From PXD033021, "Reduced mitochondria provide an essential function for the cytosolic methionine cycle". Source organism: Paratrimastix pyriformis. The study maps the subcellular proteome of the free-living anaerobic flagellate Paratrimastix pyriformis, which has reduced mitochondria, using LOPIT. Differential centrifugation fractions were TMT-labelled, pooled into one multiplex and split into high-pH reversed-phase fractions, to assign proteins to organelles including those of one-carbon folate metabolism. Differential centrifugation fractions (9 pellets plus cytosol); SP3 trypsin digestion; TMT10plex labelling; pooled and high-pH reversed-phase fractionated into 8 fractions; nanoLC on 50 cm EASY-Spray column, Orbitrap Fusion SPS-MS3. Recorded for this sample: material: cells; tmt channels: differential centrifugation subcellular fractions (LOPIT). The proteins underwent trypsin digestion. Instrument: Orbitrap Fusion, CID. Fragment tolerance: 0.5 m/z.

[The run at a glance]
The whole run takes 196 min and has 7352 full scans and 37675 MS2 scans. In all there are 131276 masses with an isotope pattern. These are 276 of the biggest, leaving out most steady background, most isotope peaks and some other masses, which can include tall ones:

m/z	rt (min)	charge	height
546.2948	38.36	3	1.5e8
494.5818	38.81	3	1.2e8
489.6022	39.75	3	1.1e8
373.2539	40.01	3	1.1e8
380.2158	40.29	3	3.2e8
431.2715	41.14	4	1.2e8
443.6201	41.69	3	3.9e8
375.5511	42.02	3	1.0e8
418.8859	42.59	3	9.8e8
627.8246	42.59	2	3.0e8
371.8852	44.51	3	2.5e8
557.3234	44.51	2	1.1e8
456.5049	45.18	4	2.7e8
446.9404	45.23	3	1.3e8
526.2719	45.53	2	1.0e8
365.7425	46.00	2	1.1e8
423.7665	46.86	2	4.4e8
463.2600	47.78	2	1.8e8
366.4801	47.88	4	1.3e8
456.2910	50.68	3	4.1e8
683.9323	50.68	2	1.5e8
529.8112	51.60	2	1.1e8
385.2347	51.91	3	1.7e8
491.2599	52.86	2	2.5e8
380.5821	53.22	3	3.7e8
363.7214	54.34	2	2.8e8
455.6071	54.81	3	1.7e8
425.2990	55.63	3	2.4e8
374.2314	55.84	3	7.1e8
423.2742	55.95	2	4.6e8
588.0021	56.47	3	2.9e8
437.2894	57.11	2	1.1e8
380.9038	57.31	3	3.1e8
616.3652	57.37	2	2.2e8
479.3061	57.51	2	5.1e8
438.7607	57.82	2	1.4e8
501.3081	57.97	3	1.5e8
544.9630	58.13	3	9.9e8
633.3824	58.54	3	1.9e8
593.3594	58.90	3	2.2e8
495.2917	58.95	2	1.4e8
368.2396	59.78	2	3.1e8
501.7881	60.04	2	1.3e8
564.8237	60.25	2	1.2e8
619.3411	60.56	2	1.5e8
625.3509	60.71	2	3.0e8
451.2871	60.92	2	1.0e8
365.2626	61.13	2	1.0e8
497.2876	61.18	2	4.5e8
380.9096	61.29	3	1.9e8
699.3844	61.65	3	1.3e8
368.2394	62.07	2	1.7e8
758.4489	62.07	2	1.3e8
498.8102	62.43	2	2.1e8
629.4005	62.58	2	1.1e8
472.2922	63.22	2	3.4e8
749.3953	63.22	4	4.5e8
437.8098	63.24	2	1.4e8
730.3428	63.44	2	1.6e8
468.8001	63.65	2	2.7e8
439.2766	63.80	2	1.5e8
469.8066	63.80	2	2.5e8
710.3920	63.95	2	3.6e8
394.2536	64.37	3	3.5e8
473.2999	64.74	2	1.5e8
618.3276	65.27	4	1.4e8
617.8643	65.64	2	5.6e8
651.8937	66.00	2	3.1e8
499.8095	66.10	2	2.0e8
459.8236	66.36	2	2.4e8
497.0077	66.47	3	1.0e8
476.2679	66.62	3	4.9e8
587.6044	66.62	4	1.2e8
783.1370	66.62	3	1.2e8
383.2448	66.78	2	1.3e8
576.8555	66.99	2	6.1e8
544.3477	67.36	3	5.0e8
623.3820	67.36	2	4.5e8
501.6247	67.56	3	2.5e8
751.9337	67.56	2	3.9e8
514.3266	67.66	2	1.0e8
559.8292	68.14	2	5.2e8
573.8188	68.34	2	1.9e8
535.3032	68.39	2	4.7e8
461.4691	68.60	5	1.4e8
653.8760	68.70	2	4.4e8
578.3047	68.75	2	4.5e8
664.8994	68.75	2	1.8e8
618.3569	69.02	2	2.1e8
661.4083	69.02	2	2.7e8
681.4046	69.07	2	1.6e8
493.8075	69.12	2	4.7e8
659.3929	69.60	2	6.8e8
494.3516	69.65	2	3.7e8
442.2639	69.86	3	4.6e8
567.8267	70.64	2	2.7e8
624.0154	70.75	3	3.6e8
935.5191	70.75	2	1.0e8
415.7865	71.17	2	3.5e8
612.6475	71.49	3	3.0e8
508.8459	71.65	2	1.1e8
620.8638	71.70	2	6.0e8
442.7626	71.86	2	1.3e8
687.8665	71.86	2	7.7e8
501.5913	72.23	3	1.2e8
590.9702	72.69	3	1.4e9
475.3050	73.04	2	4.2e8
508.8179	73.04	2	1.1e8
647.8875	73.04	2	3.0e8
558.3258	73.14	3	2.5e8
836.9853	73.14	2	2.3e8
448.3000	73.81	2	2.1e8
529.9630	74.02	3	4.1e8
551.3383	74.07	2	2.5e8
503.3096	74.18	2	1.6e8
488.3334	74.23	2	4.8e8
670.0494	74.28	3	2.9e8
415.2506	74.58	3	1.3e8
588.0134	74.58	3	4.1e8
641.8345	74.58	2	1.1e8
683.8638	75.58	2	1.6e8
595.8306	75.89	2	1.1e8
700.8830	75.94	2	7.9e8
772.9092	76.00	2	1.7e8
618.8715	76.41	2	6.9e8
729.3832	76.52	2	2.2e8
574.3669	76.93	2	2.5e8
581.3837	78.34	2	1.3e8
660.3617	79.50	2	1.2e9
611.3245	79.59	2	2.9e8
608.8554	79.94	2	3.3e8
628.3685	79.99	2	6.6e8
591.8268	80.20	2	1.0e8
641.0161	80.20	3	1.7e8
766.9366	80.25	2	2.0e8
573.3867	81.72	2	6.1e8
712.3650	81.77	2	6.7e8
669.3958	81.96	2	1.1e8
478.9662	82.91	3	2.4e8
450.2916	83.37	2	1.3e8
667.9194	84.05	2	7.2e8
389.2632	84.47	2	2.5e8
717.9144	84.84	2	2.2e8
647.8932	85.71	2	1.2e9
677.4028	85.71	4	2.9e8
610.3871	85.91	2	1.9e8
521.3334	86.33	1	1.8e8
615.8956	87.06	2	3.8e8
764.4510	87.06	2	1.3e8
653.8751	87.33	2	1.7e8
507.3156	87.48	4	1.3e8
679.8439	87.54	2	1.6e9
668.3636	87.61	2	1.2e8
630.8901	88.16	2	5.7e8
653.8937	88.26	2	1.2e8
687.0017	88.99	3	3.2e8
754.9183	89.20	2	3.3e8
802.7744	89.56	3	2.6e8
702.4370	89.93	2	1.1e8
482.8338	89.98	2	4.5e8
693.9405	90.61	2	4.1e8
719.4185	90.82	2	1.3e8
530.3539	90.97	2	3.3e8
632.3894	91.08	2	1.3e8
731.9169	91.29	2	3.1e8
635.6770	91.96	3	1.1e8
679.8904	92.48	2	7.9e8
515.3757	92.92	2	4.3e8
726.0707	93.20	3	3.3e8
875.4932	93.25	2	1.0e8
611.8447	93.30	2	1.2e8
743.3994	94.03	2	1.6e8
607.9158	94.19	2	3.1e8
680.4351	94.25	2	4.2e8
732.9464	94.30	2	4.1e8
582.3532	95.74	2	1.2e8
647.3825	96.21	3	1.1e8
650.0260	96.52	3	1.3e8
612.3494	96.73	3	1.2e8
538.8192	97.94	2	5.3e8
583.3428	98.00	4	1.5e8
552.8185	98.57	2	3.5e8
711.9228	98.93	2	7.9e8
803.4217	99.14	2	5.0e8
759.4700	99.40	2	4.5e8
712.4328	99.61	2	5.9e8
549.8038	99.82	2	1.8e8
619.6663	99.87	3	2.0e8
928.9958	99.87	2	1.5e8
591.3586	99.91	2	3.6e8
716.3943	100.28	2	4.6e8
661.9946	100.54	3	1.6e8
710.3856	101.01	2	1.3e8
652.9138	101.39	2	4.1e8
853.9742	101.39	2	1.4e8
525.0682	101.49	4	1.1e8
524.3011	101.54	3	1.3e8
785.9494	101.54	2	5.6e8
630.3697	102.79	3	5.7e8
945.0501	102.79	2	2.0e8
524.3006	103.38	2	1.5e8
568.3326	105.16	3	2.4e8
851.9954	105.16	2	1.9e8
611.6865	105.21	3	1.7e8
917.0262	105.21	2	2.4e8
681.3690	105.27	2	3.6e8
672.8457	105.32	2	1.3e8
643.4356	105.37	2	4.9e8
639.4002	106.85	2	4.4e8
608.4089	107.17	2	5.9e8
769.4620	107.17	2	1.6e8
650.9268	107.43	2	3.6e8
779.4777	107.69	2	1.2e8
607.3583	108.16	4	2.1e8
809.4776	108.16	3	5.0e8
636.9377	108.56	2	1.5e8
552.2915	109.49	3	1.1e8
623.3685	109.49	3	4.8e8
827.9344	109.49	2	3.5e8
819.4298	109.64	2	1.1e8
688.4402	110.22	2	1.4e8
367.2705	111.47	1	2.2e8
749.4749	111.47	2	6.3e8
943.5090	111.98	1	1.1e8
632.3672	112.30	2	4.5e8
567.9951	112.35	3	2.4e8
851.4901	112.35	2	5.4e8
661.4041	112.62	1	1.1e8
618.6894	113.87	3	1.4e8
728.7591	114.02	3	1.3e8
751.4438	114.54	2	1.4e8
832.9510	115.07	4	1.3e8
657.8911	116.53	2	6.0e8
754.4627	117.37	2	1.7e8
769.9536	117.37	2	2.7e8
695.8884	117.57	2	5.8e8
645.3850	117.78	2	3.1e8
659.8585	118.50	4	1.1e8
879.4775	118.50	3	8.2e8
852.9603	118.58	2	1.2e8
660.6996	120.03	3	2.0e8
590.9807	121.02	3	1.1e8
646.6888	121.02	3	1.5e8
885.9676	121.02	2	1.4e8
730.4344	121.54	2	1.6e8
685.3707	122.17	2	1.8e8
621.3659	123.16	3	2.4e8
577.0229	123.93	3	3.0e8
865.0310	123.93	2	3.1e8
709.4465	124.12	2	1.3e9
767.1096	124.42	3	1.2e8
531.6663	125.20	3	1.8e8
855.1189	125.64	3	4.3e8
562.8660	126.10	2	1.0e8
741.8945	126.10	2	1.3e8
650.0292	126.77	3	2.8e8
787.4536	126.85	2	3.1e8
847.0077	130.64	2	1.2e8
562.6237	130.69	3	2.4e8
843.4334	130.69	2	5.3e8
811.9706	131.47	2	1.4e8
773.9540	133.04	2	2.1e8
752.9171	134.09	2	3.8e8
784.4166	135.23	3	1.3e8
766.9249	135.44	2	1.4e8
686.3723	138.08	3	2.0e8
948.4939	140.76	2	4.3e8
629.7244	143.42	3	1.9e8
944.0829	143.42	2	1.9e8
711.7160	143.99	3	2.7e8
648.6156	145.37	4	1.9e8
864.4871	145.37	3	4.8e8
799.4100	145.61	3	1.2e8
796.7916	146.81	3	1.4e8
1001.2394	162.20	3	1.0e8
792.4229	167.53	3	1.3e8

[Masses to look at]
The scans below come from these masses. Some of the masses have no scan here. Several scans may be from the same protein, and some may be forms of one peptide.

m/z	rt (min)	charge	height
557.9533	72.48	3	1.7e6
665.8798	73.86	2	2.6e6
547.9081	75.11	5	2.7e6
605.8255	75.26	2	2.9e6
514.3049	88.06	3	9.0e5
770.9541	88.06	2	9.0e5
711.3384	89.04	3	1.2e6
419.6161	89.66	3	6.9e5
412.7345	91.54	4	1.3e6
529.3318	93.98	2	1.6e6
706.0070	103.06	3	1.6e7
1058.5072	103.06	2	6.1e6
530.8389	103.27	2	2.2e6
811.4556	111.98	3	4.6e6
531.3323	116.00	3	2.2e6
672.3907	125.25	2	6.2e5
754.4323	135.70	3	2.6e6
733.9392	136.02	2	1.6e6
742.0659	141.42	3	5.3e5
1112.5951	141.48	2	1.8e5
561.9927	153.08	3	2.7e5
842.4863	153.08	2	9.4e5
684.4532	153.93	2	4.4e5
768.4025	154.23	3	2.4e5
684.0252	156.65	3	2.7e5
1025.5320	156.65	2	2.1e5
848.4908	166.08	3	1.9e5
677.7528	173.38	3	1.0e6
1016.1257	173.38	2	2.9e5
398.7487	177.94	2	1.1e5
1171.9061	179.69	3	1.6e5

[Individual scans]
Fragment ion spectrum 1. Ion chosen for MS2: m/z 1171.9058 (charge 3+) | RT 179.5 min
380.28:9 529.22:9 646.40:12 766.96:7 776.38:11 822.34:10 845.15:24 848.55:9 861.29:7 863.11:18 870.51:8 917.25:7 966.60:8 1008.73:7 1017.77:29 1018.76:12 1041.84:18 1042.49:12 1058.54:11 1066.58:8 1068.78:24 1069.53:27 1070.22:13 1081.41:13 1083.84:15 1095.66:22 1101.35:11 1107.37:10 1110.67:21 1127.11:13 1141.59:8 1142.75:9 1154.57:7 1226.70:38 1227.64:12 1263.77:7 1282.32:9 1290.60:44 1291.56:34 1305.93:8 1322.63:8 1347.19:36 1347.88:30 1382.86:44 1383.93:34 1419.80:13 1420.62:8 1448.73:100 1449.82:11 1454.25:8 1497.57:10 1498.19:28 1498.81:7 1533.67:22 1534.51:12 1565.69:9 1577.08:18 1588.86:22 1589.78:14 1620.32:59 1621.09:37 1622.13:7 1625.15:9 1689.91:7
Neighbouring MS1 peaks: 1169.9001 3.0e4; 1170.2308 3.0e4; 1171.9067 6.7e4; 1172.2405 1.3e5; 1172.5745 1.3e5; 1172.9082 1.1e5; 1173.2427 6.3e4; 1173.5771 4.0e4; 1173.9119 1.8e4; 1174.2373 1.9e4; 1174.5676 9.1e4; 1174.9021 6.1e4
Fragment annotation: none made
Peptide candidates: not identified

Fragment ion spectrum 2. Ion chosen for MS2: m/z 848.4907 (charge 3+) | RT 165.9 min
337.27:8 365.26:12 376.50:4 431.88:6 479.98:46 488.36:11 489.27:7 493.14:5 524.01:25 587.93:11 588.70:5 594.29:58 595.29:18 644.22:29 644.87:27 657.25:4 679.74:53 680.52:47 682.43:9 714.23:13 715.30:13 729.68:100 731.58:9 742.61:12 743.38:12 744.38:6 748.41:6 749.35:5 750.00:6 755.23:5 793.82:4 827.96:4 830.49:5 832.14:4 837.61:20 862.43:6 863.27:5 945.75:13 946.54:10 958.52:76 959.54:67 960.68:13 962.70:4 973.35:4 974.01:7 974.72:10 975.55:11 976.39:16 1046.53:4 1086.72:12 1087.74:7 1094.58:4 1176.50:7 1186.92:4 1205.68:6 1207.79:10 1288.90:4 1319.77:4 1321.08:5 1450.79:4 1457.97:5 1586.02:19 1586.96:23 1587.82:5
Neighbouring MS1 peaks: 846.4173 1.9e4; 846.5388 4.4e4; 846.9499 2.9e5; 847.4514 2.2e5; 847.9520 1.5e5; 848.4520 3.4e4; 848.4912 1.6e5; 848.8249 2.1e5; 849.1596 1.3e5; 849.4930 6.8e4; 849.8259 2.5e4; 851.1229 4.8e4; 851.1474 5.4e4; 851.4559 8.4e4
Fragment annotation: 365.26 a1, 479.98 y10^2+, 488.36 b6^2+, 524.01 b7^2+, 587.93 b8^2+, 594.29 y6, 595.29 y6 iso1, 729.68 b11^2+, 793.82 b12^2+, 862.43 b5, 958.52 y10, 962.70 y19^2+, 975.55 b6 or b16^2+, 1046.53 b7, 1086.72 y11, 1087.74 y11 iso1, 1457.97 b11, 1586.02 b12, 1586.96 b12 iso1
Peptide candidates: {"[TMT6plex]-YVQELLAQLAVQPPGLPPPGAR": 0.90}

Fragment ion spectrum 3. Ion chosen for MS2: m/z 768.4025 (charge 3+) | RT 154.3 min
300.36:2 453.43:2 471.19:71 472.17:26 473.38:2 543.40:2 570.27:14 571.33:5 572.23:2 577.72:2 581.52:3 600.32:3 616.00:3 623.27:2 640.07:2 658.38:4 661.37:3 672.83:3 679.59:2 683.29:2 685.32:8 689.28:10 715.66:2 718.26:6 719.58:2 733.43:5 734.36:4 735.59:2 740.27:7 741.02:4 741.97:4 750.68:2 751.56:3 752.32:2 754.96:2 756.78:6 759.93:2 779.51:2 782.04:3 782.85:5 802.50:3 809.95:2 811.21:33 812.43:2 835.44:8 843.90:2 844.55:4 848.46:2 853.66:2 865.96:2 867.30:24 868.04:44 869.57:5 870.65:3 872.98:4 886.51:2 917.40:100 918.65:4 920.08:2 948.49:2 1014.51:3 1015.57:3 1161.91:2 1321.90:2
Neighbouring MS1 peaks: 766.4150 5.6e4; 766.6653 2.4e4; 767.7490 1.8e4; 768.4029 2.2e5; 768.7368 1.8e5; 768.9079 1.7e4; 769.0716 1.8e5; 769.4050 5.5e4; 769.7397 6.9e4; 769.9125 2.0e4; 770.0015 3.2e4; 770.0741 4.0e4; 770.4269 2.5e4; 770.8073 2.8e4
Fragment annotation: 471.19 y4, 472.17 y4 iso1, 570.27 y5, 571.33 y5 iso1, 661.37 b9^2+, 740.27 y7, 811.21 b12^2+, 867.30 b13^2+ or b6-H2O, 869.57 y8, 870.65 y8 iso1, 917.40 b14^2+, 1014.51 b7
Peptide candidates: {"[TMT6plex]-AQLDDLEFC[Carbamidomethyl]LEGLVPAQR": 0.90}

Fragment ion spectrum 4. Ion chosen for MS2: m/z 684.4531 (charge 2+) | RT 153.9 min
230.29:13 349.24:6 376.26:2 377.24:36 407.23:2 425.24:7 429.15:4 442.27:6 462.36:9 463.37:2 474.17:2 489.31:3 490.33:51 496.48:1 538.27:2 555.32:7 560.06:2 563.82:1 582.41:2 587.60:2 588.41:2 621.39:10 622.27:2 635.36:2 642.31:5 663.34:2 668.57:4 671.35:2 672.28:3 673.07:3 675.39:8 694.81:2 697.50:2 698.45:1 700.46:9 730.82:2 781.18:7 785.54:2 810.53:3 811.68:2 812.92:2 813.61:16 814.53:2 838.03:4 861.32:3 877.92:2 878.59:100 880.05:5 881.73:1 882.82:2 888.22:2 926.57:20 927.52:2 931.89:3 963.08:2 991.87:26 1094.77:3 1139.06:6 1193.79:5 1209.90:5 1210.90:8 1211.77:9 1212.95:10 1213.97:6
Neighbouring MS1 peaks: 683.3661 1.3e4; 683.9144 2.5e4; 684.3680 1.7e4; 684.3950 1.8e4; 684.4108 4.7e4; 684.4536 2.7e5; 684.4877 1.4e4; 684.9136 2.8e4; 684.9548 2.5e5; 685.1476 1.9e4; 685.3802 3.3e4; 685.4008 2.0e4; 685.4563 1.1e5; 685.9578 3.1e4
Fragment annotation: 349.24 a1, 377.24 b1, 425.24 y4-NH3, 442.27 y4, 462.36 a2, 490.33 b2, 555.32 y5, 668.57 y6, 675.39 parent-H2O^2+, 700.46 b4, 785.54 a5, 813.61 b5, 814.53 b5 iso1, 878.59 y8, 926.57 b6, 927.52 b6 iso1, 1094.77 b8, 1193.79 b9
Peptide candidates: {"[TMT6plex]-FLPLILPAVR": 0.99}

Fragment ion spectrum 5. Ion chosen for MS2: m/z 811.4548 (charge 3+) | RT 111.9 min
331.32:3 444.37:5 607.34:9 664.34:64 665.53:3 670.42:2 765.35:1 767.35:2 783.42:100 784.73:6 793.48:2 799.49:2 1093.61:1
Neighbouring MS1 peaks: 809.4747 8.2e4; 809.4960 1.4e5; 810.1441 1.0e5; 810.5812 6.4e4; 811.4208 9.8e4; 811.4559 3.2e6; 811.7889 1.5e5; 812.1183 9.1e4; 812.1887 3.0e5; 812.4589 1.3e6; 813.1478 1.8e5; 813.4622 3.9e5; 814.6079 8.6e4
Fragment annotation: 1093.61 y8
Peptide candidates: {"[TMT6plex]-QAIAPENITATPTGDTFVK[TMT6plex]": 0.60}

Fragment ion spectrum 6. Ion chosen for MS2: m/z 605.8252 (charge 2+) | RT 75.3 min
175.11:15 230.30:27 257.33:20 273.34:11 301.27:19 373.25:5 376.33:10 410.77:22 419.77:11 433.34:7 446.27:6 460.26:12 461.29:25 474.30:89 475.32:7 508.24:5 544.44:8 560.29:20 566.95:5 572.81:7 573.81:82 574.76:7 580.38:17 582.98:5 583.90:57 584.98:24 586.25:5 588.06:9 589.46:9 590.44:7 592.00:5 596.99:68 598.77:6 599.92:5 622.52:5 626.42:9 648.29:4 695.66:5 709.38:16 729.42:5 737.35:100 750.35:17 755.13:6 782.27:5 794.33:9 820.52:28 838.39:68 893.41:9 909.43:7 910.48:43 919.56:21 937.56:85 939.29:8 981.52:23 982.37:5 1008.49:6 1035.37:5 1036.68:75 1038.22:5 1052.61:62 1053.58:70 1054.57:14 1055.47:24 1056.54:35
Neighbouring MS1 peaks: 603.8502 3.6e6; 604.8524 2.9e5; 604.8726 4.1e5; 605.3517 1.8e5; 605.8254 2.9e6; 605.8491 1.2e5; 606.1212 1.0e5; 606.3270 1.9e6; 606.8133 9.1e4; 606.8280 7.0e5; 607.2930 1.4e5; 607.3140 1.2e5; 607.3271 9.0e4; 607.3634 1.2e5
Fragment annotation: 175.11 y1, 273.34 a1, 301.27 b1, 373.25 y3, 433.34 a2, 461.29 b2, 474.30 y4, 475.32 y4 iso1, 580.38 a3, 586.25 y5-NH3, 596.99 parent-H2O^2+, 709.38 a4, 737.35 b4, 750.35 y6, 838.39 b5, 893.41 y7-NH3, 909.43 a6, 910.48 y7, 919.56 b6-H2O, 937.56 b6, 1008.49 a7, 1036.68 b7
Peptide candidates: {"[TMT6plex]-AC[Carbamidomethyl]FETVVR": 0.99}

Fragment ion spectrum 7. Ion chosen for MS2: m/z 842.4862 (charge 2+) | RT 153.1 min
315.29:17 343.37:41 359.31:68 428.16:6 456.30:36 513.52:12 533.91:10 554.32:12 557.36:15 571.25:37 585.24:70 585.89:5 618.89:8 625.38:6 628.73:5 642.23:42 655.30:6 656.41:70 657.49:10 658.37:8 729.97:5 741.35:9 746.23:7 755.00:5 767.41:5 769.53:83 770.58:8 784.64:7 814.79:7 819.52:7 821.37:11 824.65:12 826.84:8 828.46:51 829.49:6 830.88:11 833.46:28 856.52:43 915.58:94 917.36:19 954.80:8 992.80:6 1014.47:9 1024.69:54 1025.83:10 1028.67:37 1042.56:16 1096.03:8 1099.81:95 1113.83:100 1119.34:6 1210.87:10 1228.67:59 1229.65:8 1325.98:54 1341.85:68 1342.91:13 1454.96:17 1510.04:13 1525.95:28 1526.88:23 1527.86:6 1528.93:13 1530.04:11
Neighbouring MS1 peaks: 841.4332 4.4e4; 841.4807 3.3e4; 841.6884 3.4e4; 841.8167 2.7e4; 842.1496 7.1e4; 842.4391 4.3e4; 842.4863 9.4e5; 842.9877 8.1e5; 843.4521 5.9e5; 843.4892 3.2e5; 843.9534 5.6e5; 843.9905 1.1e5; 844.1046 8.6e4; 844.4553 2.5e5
Fragment annotation: 315.29 a1, 343.37 b1, 359.31 y3, 456.30 b2, 554.32 y5-NH3, 557.36 a3, 571.25 y5, 585.24 b3, 625.38 y6-NH3, 642.23 y6, 656.41 b4, 657.49 b4 iso1, 741.35 a5, 769.53 b5, 770.58 b5 iso1, 828.46 y7, 829.49 y7 iso1, 833.46 parent-H2O^2+, 856.52 b6, 915.58 y8, 1024.69 b7-H2O, 1025.83 b7-H2O iso1, 1028.67 y9, 1042.56 b7, 1099.81 y10, 1113.83 b8, 1210.87 b9, 1228.67 y11, 1229.65 y11 iso1, 1325.98 b10, 1341.85 y12, 1342.91 y12 iso1, 1510.04 b12
Peptide candidates: {"[TMT6plex]-LLEALSWAPDIAR": 0.99}

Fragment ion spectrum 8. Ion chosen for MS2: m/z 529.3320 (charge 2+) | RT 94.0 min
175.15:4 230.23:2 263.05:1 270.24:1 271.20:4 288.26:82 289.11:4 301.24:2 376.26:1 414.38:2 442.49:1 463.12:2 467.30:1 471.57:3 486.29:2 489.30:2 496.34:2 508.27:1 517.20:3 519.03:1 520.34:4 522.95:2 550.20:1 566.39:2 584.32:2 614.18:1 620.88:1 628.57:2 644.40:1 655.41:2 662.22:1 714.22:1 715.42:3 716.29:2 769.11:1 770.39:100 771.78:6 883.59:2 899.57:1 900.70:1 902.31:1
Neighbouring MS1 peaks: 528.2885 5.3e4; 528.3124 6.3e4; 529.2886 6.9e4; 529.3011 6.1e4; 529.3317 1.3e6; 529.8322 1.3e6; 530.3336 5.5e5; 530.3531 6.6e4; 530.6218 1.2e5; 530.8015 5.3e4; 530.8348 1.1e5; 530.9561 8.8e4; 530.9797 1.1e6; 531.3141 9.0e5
Fragment annotation: 175.15 y1, 271.20 y2-NH3, 288.26 y2, 414.38 b2, 471.57 b3, 520.34 parent-H2O^2+, 566.39 b4-H2O, 770.39 b6, 883.59 b7
Peptide candidates: {"[TMT6plex]-ALGLADLR": 0.90}

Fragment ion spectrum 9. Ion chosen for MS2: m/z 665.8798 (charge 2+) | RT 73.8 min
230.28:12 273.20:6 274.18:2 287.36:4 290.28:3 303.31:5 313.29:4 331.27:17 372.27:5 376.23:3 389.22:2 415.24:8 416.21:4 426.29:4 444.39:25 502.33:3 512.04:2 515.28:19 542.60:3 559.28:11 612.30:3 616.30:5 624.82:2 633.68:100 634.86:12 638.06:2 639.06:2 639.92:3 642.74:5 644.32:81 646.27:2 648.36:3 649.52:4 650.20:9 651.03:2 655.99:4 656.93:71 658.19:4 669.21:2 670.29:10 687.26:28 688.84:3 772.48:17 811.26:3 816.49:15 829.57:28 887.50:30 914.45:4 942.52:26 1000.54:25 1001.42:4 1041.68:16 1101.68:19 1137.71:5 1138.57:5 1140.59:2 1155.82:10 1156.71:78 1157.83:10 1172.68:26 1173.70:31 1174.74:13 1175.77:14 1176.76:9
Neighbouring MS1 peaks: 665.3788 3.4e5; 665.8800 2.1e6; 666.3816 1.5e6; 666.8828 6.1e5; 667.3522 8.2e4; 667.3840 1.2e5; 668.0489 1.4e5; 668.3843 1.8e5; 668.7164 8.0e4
Fragment annotation: 273.20 y2-NH3, 290.28 y2, 303.31 a1, 331.27 b1, 372.27 y3-NH3, 389.22 y3, 426.29 b2-H2O, 444.39 b2 or y8^2+, 502.33 y4, 515.28 b3, 559.28 y5, 644.32 b4, 656.93 parent-H2O^2+, 670.29 y6-NH3, 772.48 b5, 816.49 y7, 829.57 b6, 887.50 y8, 942.52 b7, 1000.54 y9, 1001.42 y9 iso1, 1041.68 b8, 1156.71 b9, 1157.83 b9 iso1
Peptide candidates: {"[TMT6plex]-TLAEQGLVDR": 0.99}

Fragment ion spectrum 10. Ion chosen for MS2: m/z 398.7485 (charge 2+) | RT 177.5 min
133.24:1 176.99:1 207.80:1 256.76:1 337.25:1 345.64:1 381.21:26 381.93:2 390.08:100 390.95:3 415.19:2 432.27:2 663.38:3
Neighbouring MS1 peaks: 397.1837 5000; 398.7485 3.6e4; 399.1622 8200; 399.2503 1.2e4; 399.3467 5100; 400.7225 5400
Fragment annotation: none made
Peptide candidates: not identified

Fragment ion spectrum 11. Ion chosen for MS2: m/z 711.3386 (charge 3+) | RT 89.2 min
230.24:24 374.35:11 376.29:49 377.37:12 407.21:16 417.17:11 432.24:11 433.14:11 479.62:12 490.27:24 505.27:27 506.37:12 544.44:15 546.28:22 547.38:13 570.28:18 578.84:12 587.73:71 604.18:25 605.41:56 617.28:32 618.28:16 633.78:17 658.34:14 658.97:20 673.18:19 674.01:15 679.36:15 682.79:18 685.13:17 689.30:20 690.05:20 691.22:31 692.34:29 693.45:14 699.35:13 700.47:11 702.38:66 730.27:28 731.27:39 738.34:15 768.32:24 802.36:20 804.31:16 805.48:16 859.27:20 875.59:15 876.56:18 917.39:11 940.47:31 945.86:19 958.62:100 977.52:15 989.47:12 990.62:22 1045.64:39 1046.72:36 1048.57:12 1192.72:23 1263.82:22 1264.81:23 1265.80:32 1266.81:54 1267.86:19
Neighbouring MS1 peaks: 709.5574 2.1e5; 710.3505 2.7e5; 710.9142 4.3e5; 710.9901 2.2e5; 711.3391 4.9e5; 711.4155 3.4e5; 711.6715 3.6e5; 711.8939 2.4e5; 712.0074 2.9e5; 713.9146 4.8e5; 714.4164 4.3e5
Fragment annotation: 376.29 y1, 377.37 y1 iso1, 490.27 y2, 544.44 y7^2+, 587.73 y8^2+, 605.41 y3, 682.79 b11^2+, 730.27 y11^2+, 768.32 y4, 802.36 b5, 859.27 y14^2+ or b6, 940.47 y6, 958.62 b7, 1045.64 b8, 1192.72 b9
Peptide candidates: {"[TMT6plex]-WGEAEGVSM[Oxidation]GDYDNK[TMT6plex]": 0.99}

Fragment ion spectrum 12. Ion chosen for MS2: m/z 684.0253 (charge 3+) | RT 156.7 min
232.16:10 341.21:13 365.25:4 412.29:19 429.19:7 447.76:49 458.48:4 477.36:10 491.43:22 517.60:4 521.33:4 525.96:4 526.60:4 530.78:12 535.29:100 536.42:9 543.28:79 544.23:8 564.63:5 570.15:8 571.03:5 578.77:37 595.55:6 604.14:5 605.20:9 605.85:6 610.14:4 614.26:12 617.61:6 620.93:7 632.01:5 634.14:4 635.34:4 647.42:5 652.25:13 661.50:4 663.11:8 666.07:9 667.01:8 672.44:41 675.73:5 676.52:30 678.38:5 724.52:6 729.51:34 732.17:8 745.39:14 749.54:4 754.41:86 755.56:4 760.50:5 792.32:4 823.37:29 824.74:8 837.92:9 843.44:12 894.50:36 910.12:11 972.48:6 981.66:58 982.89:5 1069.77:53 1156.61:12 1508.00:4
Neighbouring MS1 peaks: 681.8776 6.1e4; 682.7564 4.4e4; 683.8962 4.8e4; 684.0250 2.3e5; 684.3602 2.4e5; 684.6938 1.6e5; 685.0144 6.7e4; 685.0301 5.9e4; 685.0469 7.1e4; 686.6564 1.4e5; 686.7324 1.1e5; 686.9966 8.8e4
Fragment annotation: 232.16 y2, 365.25 y6^2+, 412.29 b5^2+, 429.19 y4-NH3, 447.76 b6^2+, 458.48 b2, 491.43 b7^2+, 530.78 b8-H2O^2+, 535.29 y9^2+, 543.28 y5, 544.23 y5 iso1, 578.77 y10^2+, 595.55 b9-H2O^2+, 614.26 y11^2+, 652.25 b10-H2O^2+, 661.50 b10^2+, 676.52 b4, 729.51 y6, 745.39 b11-H2O^2+, 754.41 b11^2+, 823.37 b5, 843.44 y7, 894.50 b6, 910.12 b14^2+, 972.48 y8, 981.66 b7, 1069.77 y9, 1156.61 y10, 1508.00 b11
Peptide candidates: {"[TMT6plex]-IDAFFASPENWPLTGR": 0.99}

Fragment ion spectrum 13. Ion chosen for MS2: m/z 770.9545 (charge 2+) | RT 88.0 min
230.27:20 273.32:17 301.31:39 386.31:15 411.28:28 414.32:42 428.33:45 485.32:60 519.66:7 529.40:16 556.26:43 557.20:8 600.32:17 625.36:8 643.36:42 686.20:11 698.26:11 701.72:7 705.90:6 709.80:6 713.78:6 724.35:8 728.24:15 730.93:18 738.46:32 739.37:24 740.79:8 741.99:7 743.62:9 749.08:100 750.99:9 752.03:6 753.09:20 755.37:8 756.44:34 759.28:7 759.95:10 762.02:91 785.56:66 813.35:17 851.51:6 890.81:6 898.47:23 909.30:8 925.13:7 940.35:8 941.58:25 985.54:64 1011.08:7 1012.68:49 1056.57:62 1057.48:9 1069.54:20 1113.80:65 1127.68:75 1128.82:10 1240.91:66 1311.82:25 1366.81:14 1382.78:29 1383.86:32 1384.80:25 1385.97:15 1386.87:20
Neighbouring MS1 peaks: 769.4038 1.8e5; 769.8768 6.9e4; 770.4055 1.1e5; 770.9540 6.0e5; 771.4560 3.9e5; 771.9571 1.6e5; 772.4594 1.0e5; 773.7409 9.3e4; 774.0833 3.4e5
Fragment annotation: 273.32 a1, 301.31 b1, 386.31 a2, 411.28 y4-NH3, 414.32 b2, 428.33 y4, 485.32 b3, 529.40 y5, 556.26 b4, 557.20 b4 iso1, 600.32 y6, 625.36 b5-H2O, 643.36 b5, 728.24 y7, 738.46 b6-H2O, 756.44 b6, 762.02 parent-H2O^2+, 785.56 y8, 813.35 b7, 898.47 y9, 941.58 b8, 985.54 y10, 1012.68 b9, 1056.57 y11, 1057.48 y11 iso1, 1113.80 b10, 1127.68 y12, 1128.82 y12 iso1, 1240.91 y13, 1366.81 b13
Peptide candidates: {"[TMT6plex]-ALAASLGQATPGVR": 0.99}

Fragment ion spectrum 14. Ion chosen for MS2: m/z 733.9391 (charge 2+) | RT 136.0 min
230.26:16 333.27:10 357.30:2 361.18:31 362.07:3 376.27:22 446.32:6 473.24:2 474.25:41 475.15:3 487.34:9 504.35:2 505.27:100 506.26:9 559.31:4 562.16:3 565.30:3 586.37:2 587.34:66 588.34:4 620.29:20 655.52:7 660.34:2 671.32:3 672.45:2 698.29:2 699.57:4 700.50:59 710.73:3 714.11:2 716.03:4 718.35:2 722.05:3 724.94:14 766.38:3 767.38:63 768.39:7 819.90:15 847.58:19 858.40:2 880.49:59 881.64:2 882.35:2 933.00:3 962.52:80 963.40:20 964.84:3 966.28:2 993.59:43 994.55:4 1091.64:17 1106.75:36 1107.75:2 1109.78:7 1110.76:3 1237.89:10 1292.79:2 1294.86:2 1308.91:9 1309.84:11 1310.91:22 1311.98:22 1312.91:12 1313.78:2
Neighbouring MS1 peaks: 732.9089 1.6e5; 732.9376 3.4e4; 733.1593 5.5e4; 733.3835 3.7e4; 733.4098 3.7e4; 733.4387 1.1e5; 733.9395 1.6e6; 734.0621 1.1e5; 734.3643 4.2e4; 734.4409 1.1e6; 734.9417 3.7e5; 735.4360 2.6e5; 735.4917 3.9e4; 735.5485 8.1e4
Fragment annotation: 333.27 a1, 361.18 b1, 362.07 b1 iso1, 376.27 y1, 446.32 a2, 474.25 b2, 475.15 b2 iso1, 487.34 y2-H2O, 505.27 y2, 506.26 y2 iso1, 559.31 a3, 587.34 b3, 588.34 b3 iso1, 620.29 y3, 700.50 b4, 724.94 parent-H2O^2+, 767.38 y4, 768.39 y4 iso1, 847.58 b5, 880.49 y5, 881.64 y5 iso1, 962.52 b6, 963.40 b6 iso1, 993.59 y6, 994.55 y6 iso1, 1091.64 b7, 1106.75 y7, 1107.75 y7 iso1
Peptide candidates: {"[TMT6plex]-MLLIFDEK[TMT6plex]": 0.99}

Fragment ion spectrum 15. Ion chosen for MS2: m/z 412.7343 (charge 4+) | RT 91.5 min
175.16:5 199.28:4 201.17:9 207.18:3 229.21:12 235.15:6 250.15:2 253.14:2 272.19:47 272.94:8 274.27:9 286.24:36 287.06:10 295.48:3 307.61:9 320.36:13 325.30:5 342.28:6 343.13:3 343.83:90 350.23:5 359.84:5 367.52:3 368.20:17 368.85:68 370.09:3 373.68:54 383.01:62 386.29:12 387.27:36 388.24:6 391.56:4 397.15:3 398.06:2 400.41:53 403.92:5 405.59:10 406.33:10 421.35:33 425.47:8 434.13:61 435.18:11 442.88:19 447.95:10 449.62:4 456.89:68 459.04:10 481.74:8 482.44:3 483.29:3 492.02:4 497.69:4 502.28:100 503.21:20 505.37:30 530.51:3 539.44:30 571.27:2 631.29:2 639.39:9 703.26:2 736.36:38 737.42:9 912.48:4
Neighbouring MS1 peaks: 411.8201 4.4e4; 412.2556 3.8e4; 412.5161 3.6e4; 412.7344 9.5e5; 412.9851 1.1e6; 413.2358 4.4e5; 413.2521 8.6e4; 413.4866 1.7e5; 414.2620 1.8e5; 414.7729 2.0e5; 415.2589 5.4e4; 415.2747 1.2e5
Fragment annotation: 175.16 y1, 274.27 y2, 286.24 b3^2+, 320.36 y5^2+, 343.83 b4^2+, 368.85 y6^2+, 383.01 b8^3+, 387.27 y3, 388.24 y3 iso1, 400.41 b5^2+, 405.59 y10^3+, 406.33 a2, 421.35 b9^3+, 425.47 y7^2+, 434.13 b2, 435.18 b2 iso1, 447.95 b6-H2O^2+, 456.89 b6^2+, 459.04 b10^3+, 481.74 y8^2+, 502.28 y4, 503.21 y4 iso1, 505.37 b7^2+, 539.44 y9^2+, 571.27 b3, 631.29 b9^2+, 639.39 y5, 736.36 y6, 912.48 b6
Peptide candidates: {"[TMT6plex]-GFHDLIPHDLVR": 0.99}

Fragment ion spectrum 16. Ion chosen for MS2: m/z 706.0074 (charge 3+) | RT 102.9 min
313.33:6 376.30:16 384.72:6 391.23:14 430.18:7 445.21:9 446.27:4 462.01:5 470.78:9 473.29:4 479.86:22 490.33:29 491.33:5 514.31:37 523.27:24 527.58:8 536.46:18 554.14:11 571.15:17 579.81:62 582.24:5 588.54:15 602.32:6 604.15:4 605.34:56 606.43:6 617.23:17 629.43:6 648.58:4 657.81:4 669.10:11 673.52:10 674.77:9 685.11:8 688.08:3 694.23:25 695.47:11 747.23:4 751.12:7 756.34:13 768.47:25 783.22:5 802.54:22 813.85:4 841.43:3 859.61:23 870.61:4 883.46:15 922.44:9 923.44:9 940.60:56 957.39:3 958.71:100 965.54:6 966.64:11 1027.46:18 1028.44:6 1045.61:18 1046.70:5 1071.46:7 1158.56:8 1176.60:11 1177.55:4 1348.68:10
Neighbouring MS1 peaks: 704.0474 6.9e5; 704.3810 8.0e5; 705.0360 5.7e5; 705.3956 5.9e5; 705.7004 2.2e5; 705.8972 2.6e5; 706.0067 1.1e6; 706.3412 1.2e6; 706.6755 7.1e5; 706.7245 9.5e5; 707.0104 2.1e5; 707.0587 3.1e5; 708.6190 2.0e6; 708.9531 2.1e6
Relative to scan 11, the neutral mass is about 15.99 Da lighter. Recurring here: scan 11's b5, b7, b8, y1, y2, y3, y4 and y6. Shifted by that mass, divided by the ion's charge: scan 11's b9 to 1176.60, b11^2+ to 674.77, y7^2+ to 536.46, y8^2+ to 579.81.
Fragment annotation: 376.30 y1, 384.72 y4^2+, 445.21 a2, 470.78 y6^2+ or b7-H2O^2+, 473.29 b2, 479.86 b7^2+, 490.33 y2, 491.33 y2 iso1, 514.31 b8-H2O^2+, 523.27 b8^2+, 536.46 y7^2+, 579.81 y8^2+, 602.32 b3, 605.34 y3, 606.43 y3 iso1, 617.23 b10^2+, 629.43 y9^2+, 657.81 y10^2+, 673.52 b4, 674.77 b11^2+, 756.34 b12^2+, 768.47 y4, 802.54 b5, 841.43 b6-H2O, 859.61 b6, 883.46 y5, 922.44 y6-H2O, 923.44 y6-NH3, 940.60 y6, 958.71 b7, 1045.61 b8, 1046.70 b8 iso1, 1071.46 y7, 1158.56 y8, 1176.60 b9, 1177.55 b9 iso1, 1348.68 b11
Peptide candidates: {"[TMT6plex]-WGEAEGVSMGDYDNK[TMT6plex]": 0.99}

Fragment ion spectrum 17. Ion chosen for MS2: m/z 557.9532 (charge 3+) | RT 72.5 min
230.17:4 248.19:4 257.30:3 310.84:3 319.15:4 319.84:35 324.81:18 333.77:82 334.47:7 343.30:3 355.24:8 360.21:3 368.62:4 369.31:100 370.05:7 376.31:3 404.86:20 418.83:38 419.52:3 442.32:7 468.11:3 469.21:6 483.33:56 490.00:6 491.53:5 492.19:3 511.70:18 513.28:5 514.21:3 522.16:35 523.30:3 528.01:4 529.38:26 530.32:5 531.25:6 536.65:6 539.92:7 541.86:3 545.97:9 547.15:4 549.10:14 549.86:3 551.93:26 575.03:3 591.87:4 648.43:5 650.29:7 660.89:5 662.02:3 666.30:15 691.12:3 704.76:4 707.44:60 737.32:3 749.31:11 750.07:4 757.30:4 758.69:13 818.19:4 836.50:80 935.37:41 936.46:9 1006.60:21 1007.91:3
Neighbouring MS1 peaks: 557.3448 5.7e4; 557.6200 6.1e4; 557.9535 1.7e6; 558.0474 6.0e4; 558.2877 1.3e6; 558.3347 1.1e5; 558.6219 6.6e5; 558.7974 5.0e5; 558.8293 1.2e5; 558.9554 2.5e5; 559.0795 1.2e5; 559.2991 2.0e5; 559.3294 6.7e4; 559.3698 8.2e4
Fragment annotation: 324.81 b4-H2O^2+, 333.77 b4^2+, 343.30 b1, 369.31 b5^2+, 418.83 y6^2+ or b6^2+, 442.32 b2, 483.33 b7^2+, 511.70 b8^2+, 529.38 b3, 530.32 b3 iso1, 551.93 parent-H2O^3+, 591.87 b9^2+, 648.43 b4-H2O, 650.29 y4, 666.30 b4, 707.44 y5, 737.32 b5, 749.31 b11^2+, 836.50 b6 or y6, 935.37 y7, 936.46 y7 iso1, 1006.60 y8
Peptide candidates: {"[TMT6plex]-LVSHAVEGC[Carbamidomethyl]WER": 0.99}

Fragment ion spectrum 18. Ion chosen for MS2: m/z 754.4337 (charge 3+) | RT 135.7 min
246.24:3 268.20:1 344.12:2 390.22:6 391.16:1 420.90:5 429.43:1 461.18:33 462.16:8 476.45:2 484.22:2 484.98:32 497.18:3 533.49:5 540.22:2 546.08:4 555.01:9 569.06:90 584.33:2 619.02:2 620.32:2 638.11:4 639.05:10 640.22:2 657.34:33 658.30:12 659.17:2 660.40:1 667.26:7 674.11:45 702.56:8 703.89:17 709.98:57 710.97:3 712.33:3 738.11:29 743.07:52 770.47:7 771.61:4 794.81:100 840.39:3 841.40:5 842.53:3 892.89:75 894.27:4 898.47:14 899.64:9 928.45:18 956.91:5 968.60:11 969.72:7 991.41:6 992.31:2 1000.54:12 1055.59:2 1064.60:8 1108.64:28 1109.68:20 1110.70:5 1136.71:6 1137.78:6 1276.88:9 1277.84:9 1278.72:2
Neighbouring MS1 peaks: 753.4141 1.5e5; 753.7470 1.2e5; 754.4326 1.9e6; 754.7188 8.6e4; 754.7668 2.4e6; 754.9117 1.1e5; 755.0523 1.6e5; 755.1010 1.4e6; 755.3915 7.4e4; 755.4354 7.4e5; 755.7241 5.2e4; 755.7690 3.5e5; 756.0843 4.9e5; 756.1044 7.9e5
Fragment annotation: none made
Peptide candidates: unassigned

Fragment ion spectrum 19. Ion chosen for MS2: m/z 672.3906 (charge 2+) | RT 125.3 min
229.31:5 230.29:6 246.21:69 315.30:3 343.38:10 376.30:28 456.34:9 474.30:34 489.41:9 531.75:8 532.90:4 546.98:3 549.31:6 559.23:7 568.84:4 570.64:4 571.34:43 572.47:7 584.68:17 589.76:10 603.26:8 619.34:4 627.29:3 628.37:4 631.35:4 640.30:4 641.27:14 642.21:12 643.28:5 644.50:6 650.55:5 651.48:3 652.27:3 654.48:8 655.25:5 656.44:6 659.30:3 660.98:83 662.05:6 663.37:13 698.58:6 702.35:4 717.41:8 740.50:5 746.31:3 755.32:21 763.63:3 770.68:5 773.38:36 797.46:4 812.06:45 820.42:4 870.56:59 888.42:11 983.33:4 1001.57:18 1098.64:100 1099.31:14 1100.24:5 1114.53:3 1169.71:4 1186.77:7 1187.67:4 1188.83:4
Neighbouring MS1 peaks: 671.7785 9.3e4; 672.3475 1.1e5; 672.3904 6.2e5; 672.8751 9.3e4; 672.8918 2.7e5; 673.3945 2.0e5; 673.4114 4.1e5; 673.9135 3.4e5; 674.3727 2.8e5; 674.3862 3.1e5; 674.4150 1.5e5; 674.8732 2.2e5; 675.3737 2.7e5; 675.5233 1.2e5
Fragment annotation: 246.21 y2, 315.30 a1, 343.38 b1, 456.34 b2, 474.30 y4, 571.34 b3, 572.47 b3 iso1, 663.37 parent-H2O^2+, 702.35 y6, 755.32 b5 or y7-H2O, 773.38 y7, 870.56 b6, 888.42 y8, 1001.57 y9, 1098.64 b8, 1169.71 b9
Peptide candidates: {"[TMT6plex]-LLDAIDLDAR": 0.99}

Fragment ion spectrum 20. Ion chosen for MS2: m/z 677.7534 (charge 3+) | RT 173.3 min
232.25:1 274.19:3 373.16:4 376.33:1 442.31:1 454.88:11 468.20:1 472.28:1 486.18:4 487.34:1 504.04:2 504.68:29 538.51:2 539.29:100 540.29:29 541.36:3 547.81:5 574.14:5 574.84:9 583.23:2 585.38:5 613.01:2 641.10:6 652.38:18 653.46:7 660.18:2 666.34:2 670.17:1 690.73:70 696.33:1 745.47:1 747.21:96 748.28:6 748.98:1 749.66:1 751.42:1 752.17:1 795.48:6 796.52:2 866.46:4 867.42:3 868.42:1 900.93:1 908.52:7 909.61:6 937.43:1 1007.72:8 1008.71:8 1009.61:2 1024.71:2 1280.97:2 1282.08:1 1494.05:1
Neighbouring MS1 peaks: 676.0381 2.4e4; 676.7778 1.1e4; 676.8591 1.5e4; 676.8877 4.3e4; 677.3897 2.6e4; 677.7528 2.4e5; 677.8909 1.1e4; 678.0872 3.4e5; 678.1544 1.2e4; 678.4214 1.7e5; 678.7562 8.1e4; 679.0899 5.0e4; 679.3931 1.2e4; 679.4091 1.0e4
Fragment annotation: 454.88 b6^2+, 504.68 b7^2+ or y10-NH3^2+, 539.29 y5, 540.29 y5 iso1, 547.81 b8^2+, 574.84 b9-H2O^2+ or b9-NH3^2+, 585.38 b3, 641.10 b10^2+, 652.38 y6, 653.46 y6 iso1, 690.73 b11^2+, 747.21 b12^2+, 795.48 b5, 796.52 b5 iso1, 866.46 y8, 908.52 b6, 1007.72 b7, 1024.71 y10
Peptide candidates: {"[TMT6plex]-LLEPLLVSADVLPPLGR": 0.99}

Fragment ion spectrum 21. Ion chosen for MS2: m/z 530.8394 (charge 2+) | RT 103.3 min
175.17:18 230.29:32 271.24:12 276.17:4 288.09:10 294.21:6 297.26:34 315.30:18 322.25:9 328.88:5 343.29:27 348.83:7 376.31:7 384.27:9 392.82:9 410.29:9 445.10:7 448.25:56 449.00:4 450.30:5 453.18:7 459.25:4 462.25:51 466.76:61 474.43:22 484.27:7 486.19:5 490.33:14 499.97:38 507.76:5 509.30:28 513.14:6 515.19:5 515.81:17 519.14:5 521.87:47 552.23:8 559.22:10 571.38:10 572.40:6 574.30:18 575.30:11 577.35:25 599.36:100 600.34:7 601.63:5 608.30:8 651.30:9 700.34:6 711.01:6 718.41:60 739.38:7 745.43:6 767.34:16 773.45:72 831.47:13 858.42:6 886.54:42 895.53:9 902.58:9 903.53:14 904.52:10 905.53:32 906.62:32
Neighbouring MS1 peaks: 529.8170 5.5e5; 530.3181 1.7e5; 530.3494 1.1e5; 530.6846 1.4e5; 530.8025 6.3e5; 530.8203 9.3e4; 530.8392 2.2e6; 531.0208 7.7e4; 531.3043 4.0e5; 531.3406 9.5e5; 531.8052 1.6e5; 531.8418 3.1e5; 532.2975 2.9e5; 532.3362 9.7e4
Fragment annotation: 175.17 y1, 271.24 y2-NH3, 288.09 y2, 315.30 a1, 343.29 b1, 462.25 a2, 484.27 y4, 490.33 b2, 521.87 parent-H2O^2+, 571.38 y5, 577.35 b3, 700.34 y6-H2O, 718.41 y6, 773.45 b5, 886.54 b6
Peptide candidates: {"[TMT6plex]-IFSPVLR": 0.95}

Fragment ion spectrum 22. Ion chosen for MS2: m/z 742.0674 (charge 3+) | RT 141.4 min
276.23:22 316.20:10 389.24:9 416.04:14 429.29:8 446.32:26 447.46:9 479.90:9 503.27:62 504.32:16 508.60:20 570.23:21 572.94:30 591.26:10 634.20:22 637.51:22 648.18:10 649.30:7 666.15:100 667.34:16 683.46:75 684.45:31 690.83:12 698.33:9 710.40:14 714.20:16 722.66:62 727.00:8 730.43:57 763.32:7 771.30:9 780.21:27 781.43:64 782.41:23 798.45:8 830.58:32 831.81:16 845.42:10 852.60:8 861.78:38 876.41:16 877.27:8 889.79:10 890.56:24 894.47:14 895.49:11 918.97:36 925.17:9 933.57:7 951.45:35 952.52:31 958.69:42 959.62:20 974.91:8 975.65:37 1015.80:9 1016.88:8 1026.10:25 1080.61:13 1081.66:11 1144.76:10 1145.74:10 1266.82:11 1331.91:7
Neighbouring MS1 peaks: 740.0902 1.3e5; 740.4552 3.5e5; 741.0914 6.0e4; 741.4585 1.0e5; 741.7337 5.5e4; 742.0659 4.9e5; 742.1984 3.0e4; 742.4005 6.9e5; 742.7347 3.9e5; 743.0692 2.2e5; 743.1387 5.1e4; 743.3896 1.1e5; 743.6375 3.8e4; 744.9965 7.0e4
Fragment annotation: 276.23 y2, 389.24 y3, 429.29 y4-NH3, 446.32 y4, 447.46 y4 iso1, 503.27 y5, 504.32 y5 iso1, 572.94 b8^2+, 634.20 y12^2+, 637.51 b9^2+, 666.15 b10^2+, 683.46 b4, 684.45 b4 iso1, 698.33 y13^2+, 722.66 b11^2+, 763.32 y7-H2O, 780.21 b12^2+, 781.43 y7, 782.41 y7 iso1, 830.58 b5, 852.60 b13-H2O^2+, 861.78 b13^2+, 894.47 y8, 918.97 b15^2+, 933.57 y9-H2O, 951.45 y9, 958.69 b6, 959.62 b6 iso1, 974.91 b16^2+, 1080.61 y10, 1081.66 y10 iso1, 1144.76 b8
Peptide candidates: {"[TMT6plex]-LQVIFQGEEGLDYGGLTR": 0.99}

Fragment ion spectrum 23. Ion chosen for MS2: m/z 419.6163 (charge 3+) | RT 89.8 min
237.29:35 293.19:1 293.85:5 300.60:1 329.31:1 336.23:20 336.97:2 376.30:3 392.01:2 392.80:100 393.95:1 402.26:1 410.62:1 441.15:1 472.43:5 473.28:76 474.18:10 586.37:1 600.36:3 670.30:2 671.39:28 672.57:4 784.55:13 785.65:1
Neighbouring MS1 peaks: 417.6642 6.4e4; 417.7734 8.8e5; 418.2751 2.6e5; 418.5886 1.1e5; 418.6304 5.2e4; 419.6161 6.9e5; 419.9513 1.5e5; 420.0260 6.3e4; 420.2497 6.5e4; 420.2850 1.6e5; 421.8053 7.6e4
Fragment annotation: 237.29 y2^2+, 293.85 y3^2+, 336.23 b4^2+, 376.30 y1, 392.80 b5^2+, 473.28 y2, 474.18 y2 iso1, 600.36 b3, 671.39 b4, 672.57 b4 iso1, 784.55 b5, 785.65 b5 iso1
Peptide candidates: {"[TMT6plex]-TRIALPK[TMT6plex]": 0.65}

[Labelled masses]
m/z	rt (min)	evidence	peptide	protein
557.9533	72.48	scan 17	[TMT6plex]-LVSHAVEGC[Carbamidomethyl]WER	DNA polymerase (A0ABQ8UT51)
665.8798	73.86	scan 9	[TMT6plex]-TLAEQGLVDR	Nuclear pore complex protein (A0ABQ8UPK1)
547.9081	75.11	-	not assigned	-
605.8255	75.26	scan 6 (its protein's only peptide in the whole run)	[TMT6plex]-AC[Carbamidomethyl]FETVVR	ALA-interacting subunit 1 (A0ABQ8UKA3) (rests on one peptide)
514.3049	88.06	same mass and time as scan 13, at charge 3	[TMT6plex]-ALAASLGQATPGVR	Nuclear pore complex protein (A0ABQ8UPK1)
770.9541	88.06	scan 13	[TMT6plex]-ALAASLGQATPGVR	Nuclear pore complex protein (A0ABQ8UPK1)
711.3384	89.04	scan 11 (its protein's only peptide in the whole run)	[TMT6plex]-WGEAEGVSM[Oxidation]GDYDNK[TMT6plex]	Polymer-forming cytoskeletal family protein (A0ABQ8UIC7) (rests on one peptide)
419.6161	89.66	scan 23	[TMT6plex]-TRIALPK[TMT6plex] (uncertain)	-
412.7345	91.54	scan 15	[TMT6plex]-GFHDLIPHDLVR	HECT-type E3 ubiquitin transferase (A0ABQ8V1V1)
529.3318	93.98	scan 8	[TMT6plex]-ALGLADLR	Nuclear pore complex protein (A0ABQ8UPK1)
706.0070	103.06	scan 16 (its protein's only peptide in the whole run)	[TMT6plex]-WGEAEGVSMGDYDNK[TMT6plex]	Polymer-forming cytoskeletal family protein (A0ABQ8UIC7) (rests on one peptide)
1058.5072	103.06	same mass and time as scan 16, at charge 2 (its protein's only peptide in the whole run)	[TMT6plex]-WGEAEGVSMGDYDNK[TMT6plex]	Polymer-forming cytoskeletal family protein (A0ABQ8UIC7) (rests on one peptide)
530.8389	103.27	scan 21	[TMT6plex]-IFSPVLR	DNA polymerase (A0ABQ8UT51)
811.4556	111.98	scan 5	[TMT6plex]-QAIAPENITATPTGDTFVK[TMT6plex] (uncertain)	DNA polymerase (A0ABQ8UT51), if the peptide is right
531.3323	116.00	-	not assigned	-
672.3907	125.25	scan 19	[TMT6plex]-LLDAIDLDAR	Serine/threonine-protein phosphatase 4 regulatory subunit 4 (A0ABQ8UU34)
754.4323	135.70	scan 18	not assigned	-
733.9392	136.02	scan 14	[TMT6plex]-MLLIFDEK[TMT6plex]	Parp8 protein (A0ABQ8UPK0)
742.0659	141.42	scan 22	[TMT6plex]-LQVIFQGEEGLDYGGLTR	HECT-type E3 ubiquitin transferase (A0ABQ8V1V1)
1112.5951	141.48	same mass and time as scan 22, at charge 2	[TMT6plex]-LQVIFQGEEGLDYGGLTR	HECT-type E3 ubiquitin transferase (A0ABQ8V1V1)
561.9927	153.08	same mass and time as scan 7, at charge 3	[TMT6plex]-LLEALSWAPDIAR	Nuclear pore complex protein (A0ABQ8UPK1)
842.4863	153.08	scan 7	[TMT6plex]-LLEALSWAPDIAR	Nuclear pore complex protein (A0ABQ8UPK1)
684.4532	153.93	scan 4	[TMT6plex]-FLPLILPAVR	Serine/threonine-protein phosphatase 4 regulatory subunit 4 (A0ABQ8UU34)
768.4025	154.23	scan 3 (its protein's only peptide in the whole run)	[TMT6plex]-AQLDDLEFC[Carbamidomethyl]LEGLVPAQR	Wings apart-like protein C-terminal domain-containing protein (A0ABQ8UGA5) (rests on one peptide)
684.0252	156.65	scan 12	[TMT6plex]-IDAFFASPENWPLTGR	Parp8 protein (A0ABQ8UPK0)
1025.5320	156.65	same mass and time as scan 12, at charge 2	[TMT6plex]-IDAFFASPENWPLTGR	Parp8 protein (A0ABQ8UPK0)
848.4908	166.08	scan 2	[TMT6plex]-YVQELLAQLAVQPPGLPPPGAR	Nuclear pore complex protein (A0ABQ8UPK1)
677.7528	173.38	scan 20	[TMT6plex]-LLEPLLVSADVLPPLGR	Nuclear pore complex protein (A0ABQ8UPK1)
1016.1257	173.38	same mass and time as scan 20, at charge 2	[TMT6plex]-LLEPLLVSADVLPPLGR	Nuclear pore complex protein (A0ABQ8UPK1)
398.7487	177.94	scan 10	not assigned	-
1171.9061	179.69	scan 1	not assigned	-

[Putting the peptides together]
- Scans 2, 7, 8, 9, 13 and 20: 6 peptides of Nuclear pore complex protein (PAPYR_4394, A0ABQ8UPK1). These scans cover residues 465-477, 1295-1308, 2433-2462, 2502-2511 and 2613-2629 of its 3324 residues.
- Scans 4 and 19: 2 peptides of Serine/threonine-protein phosphatase 4 regulatory subunit 4 (PAPYR_636, A0ABQ8UU34). These scans cover residues 72-81 and 270-279 of its 1052 residues.
- Scans 12 and 14: 2 peptides of Parp8 protein (PAPYR_2539, A0ABQ8UPK0). These scans cover residues 283-298 and 766-773 of its 795 residues.
- Scans 15 and 22: 2 peptides of HECT-type E3 ubiquitin transferase (PAPYR_297, A0ABQ8V1V1). These scans cover residues 440-457 and 622-633 of its 767 residues.
- Scans 17 and 21: 2 peptides of DNA polymerase (PAPYR_2300, A0ABQ8UT51). These scans cover residues 274-285 and 991-997 of its 1203 residues. Scan 5 may belong here too.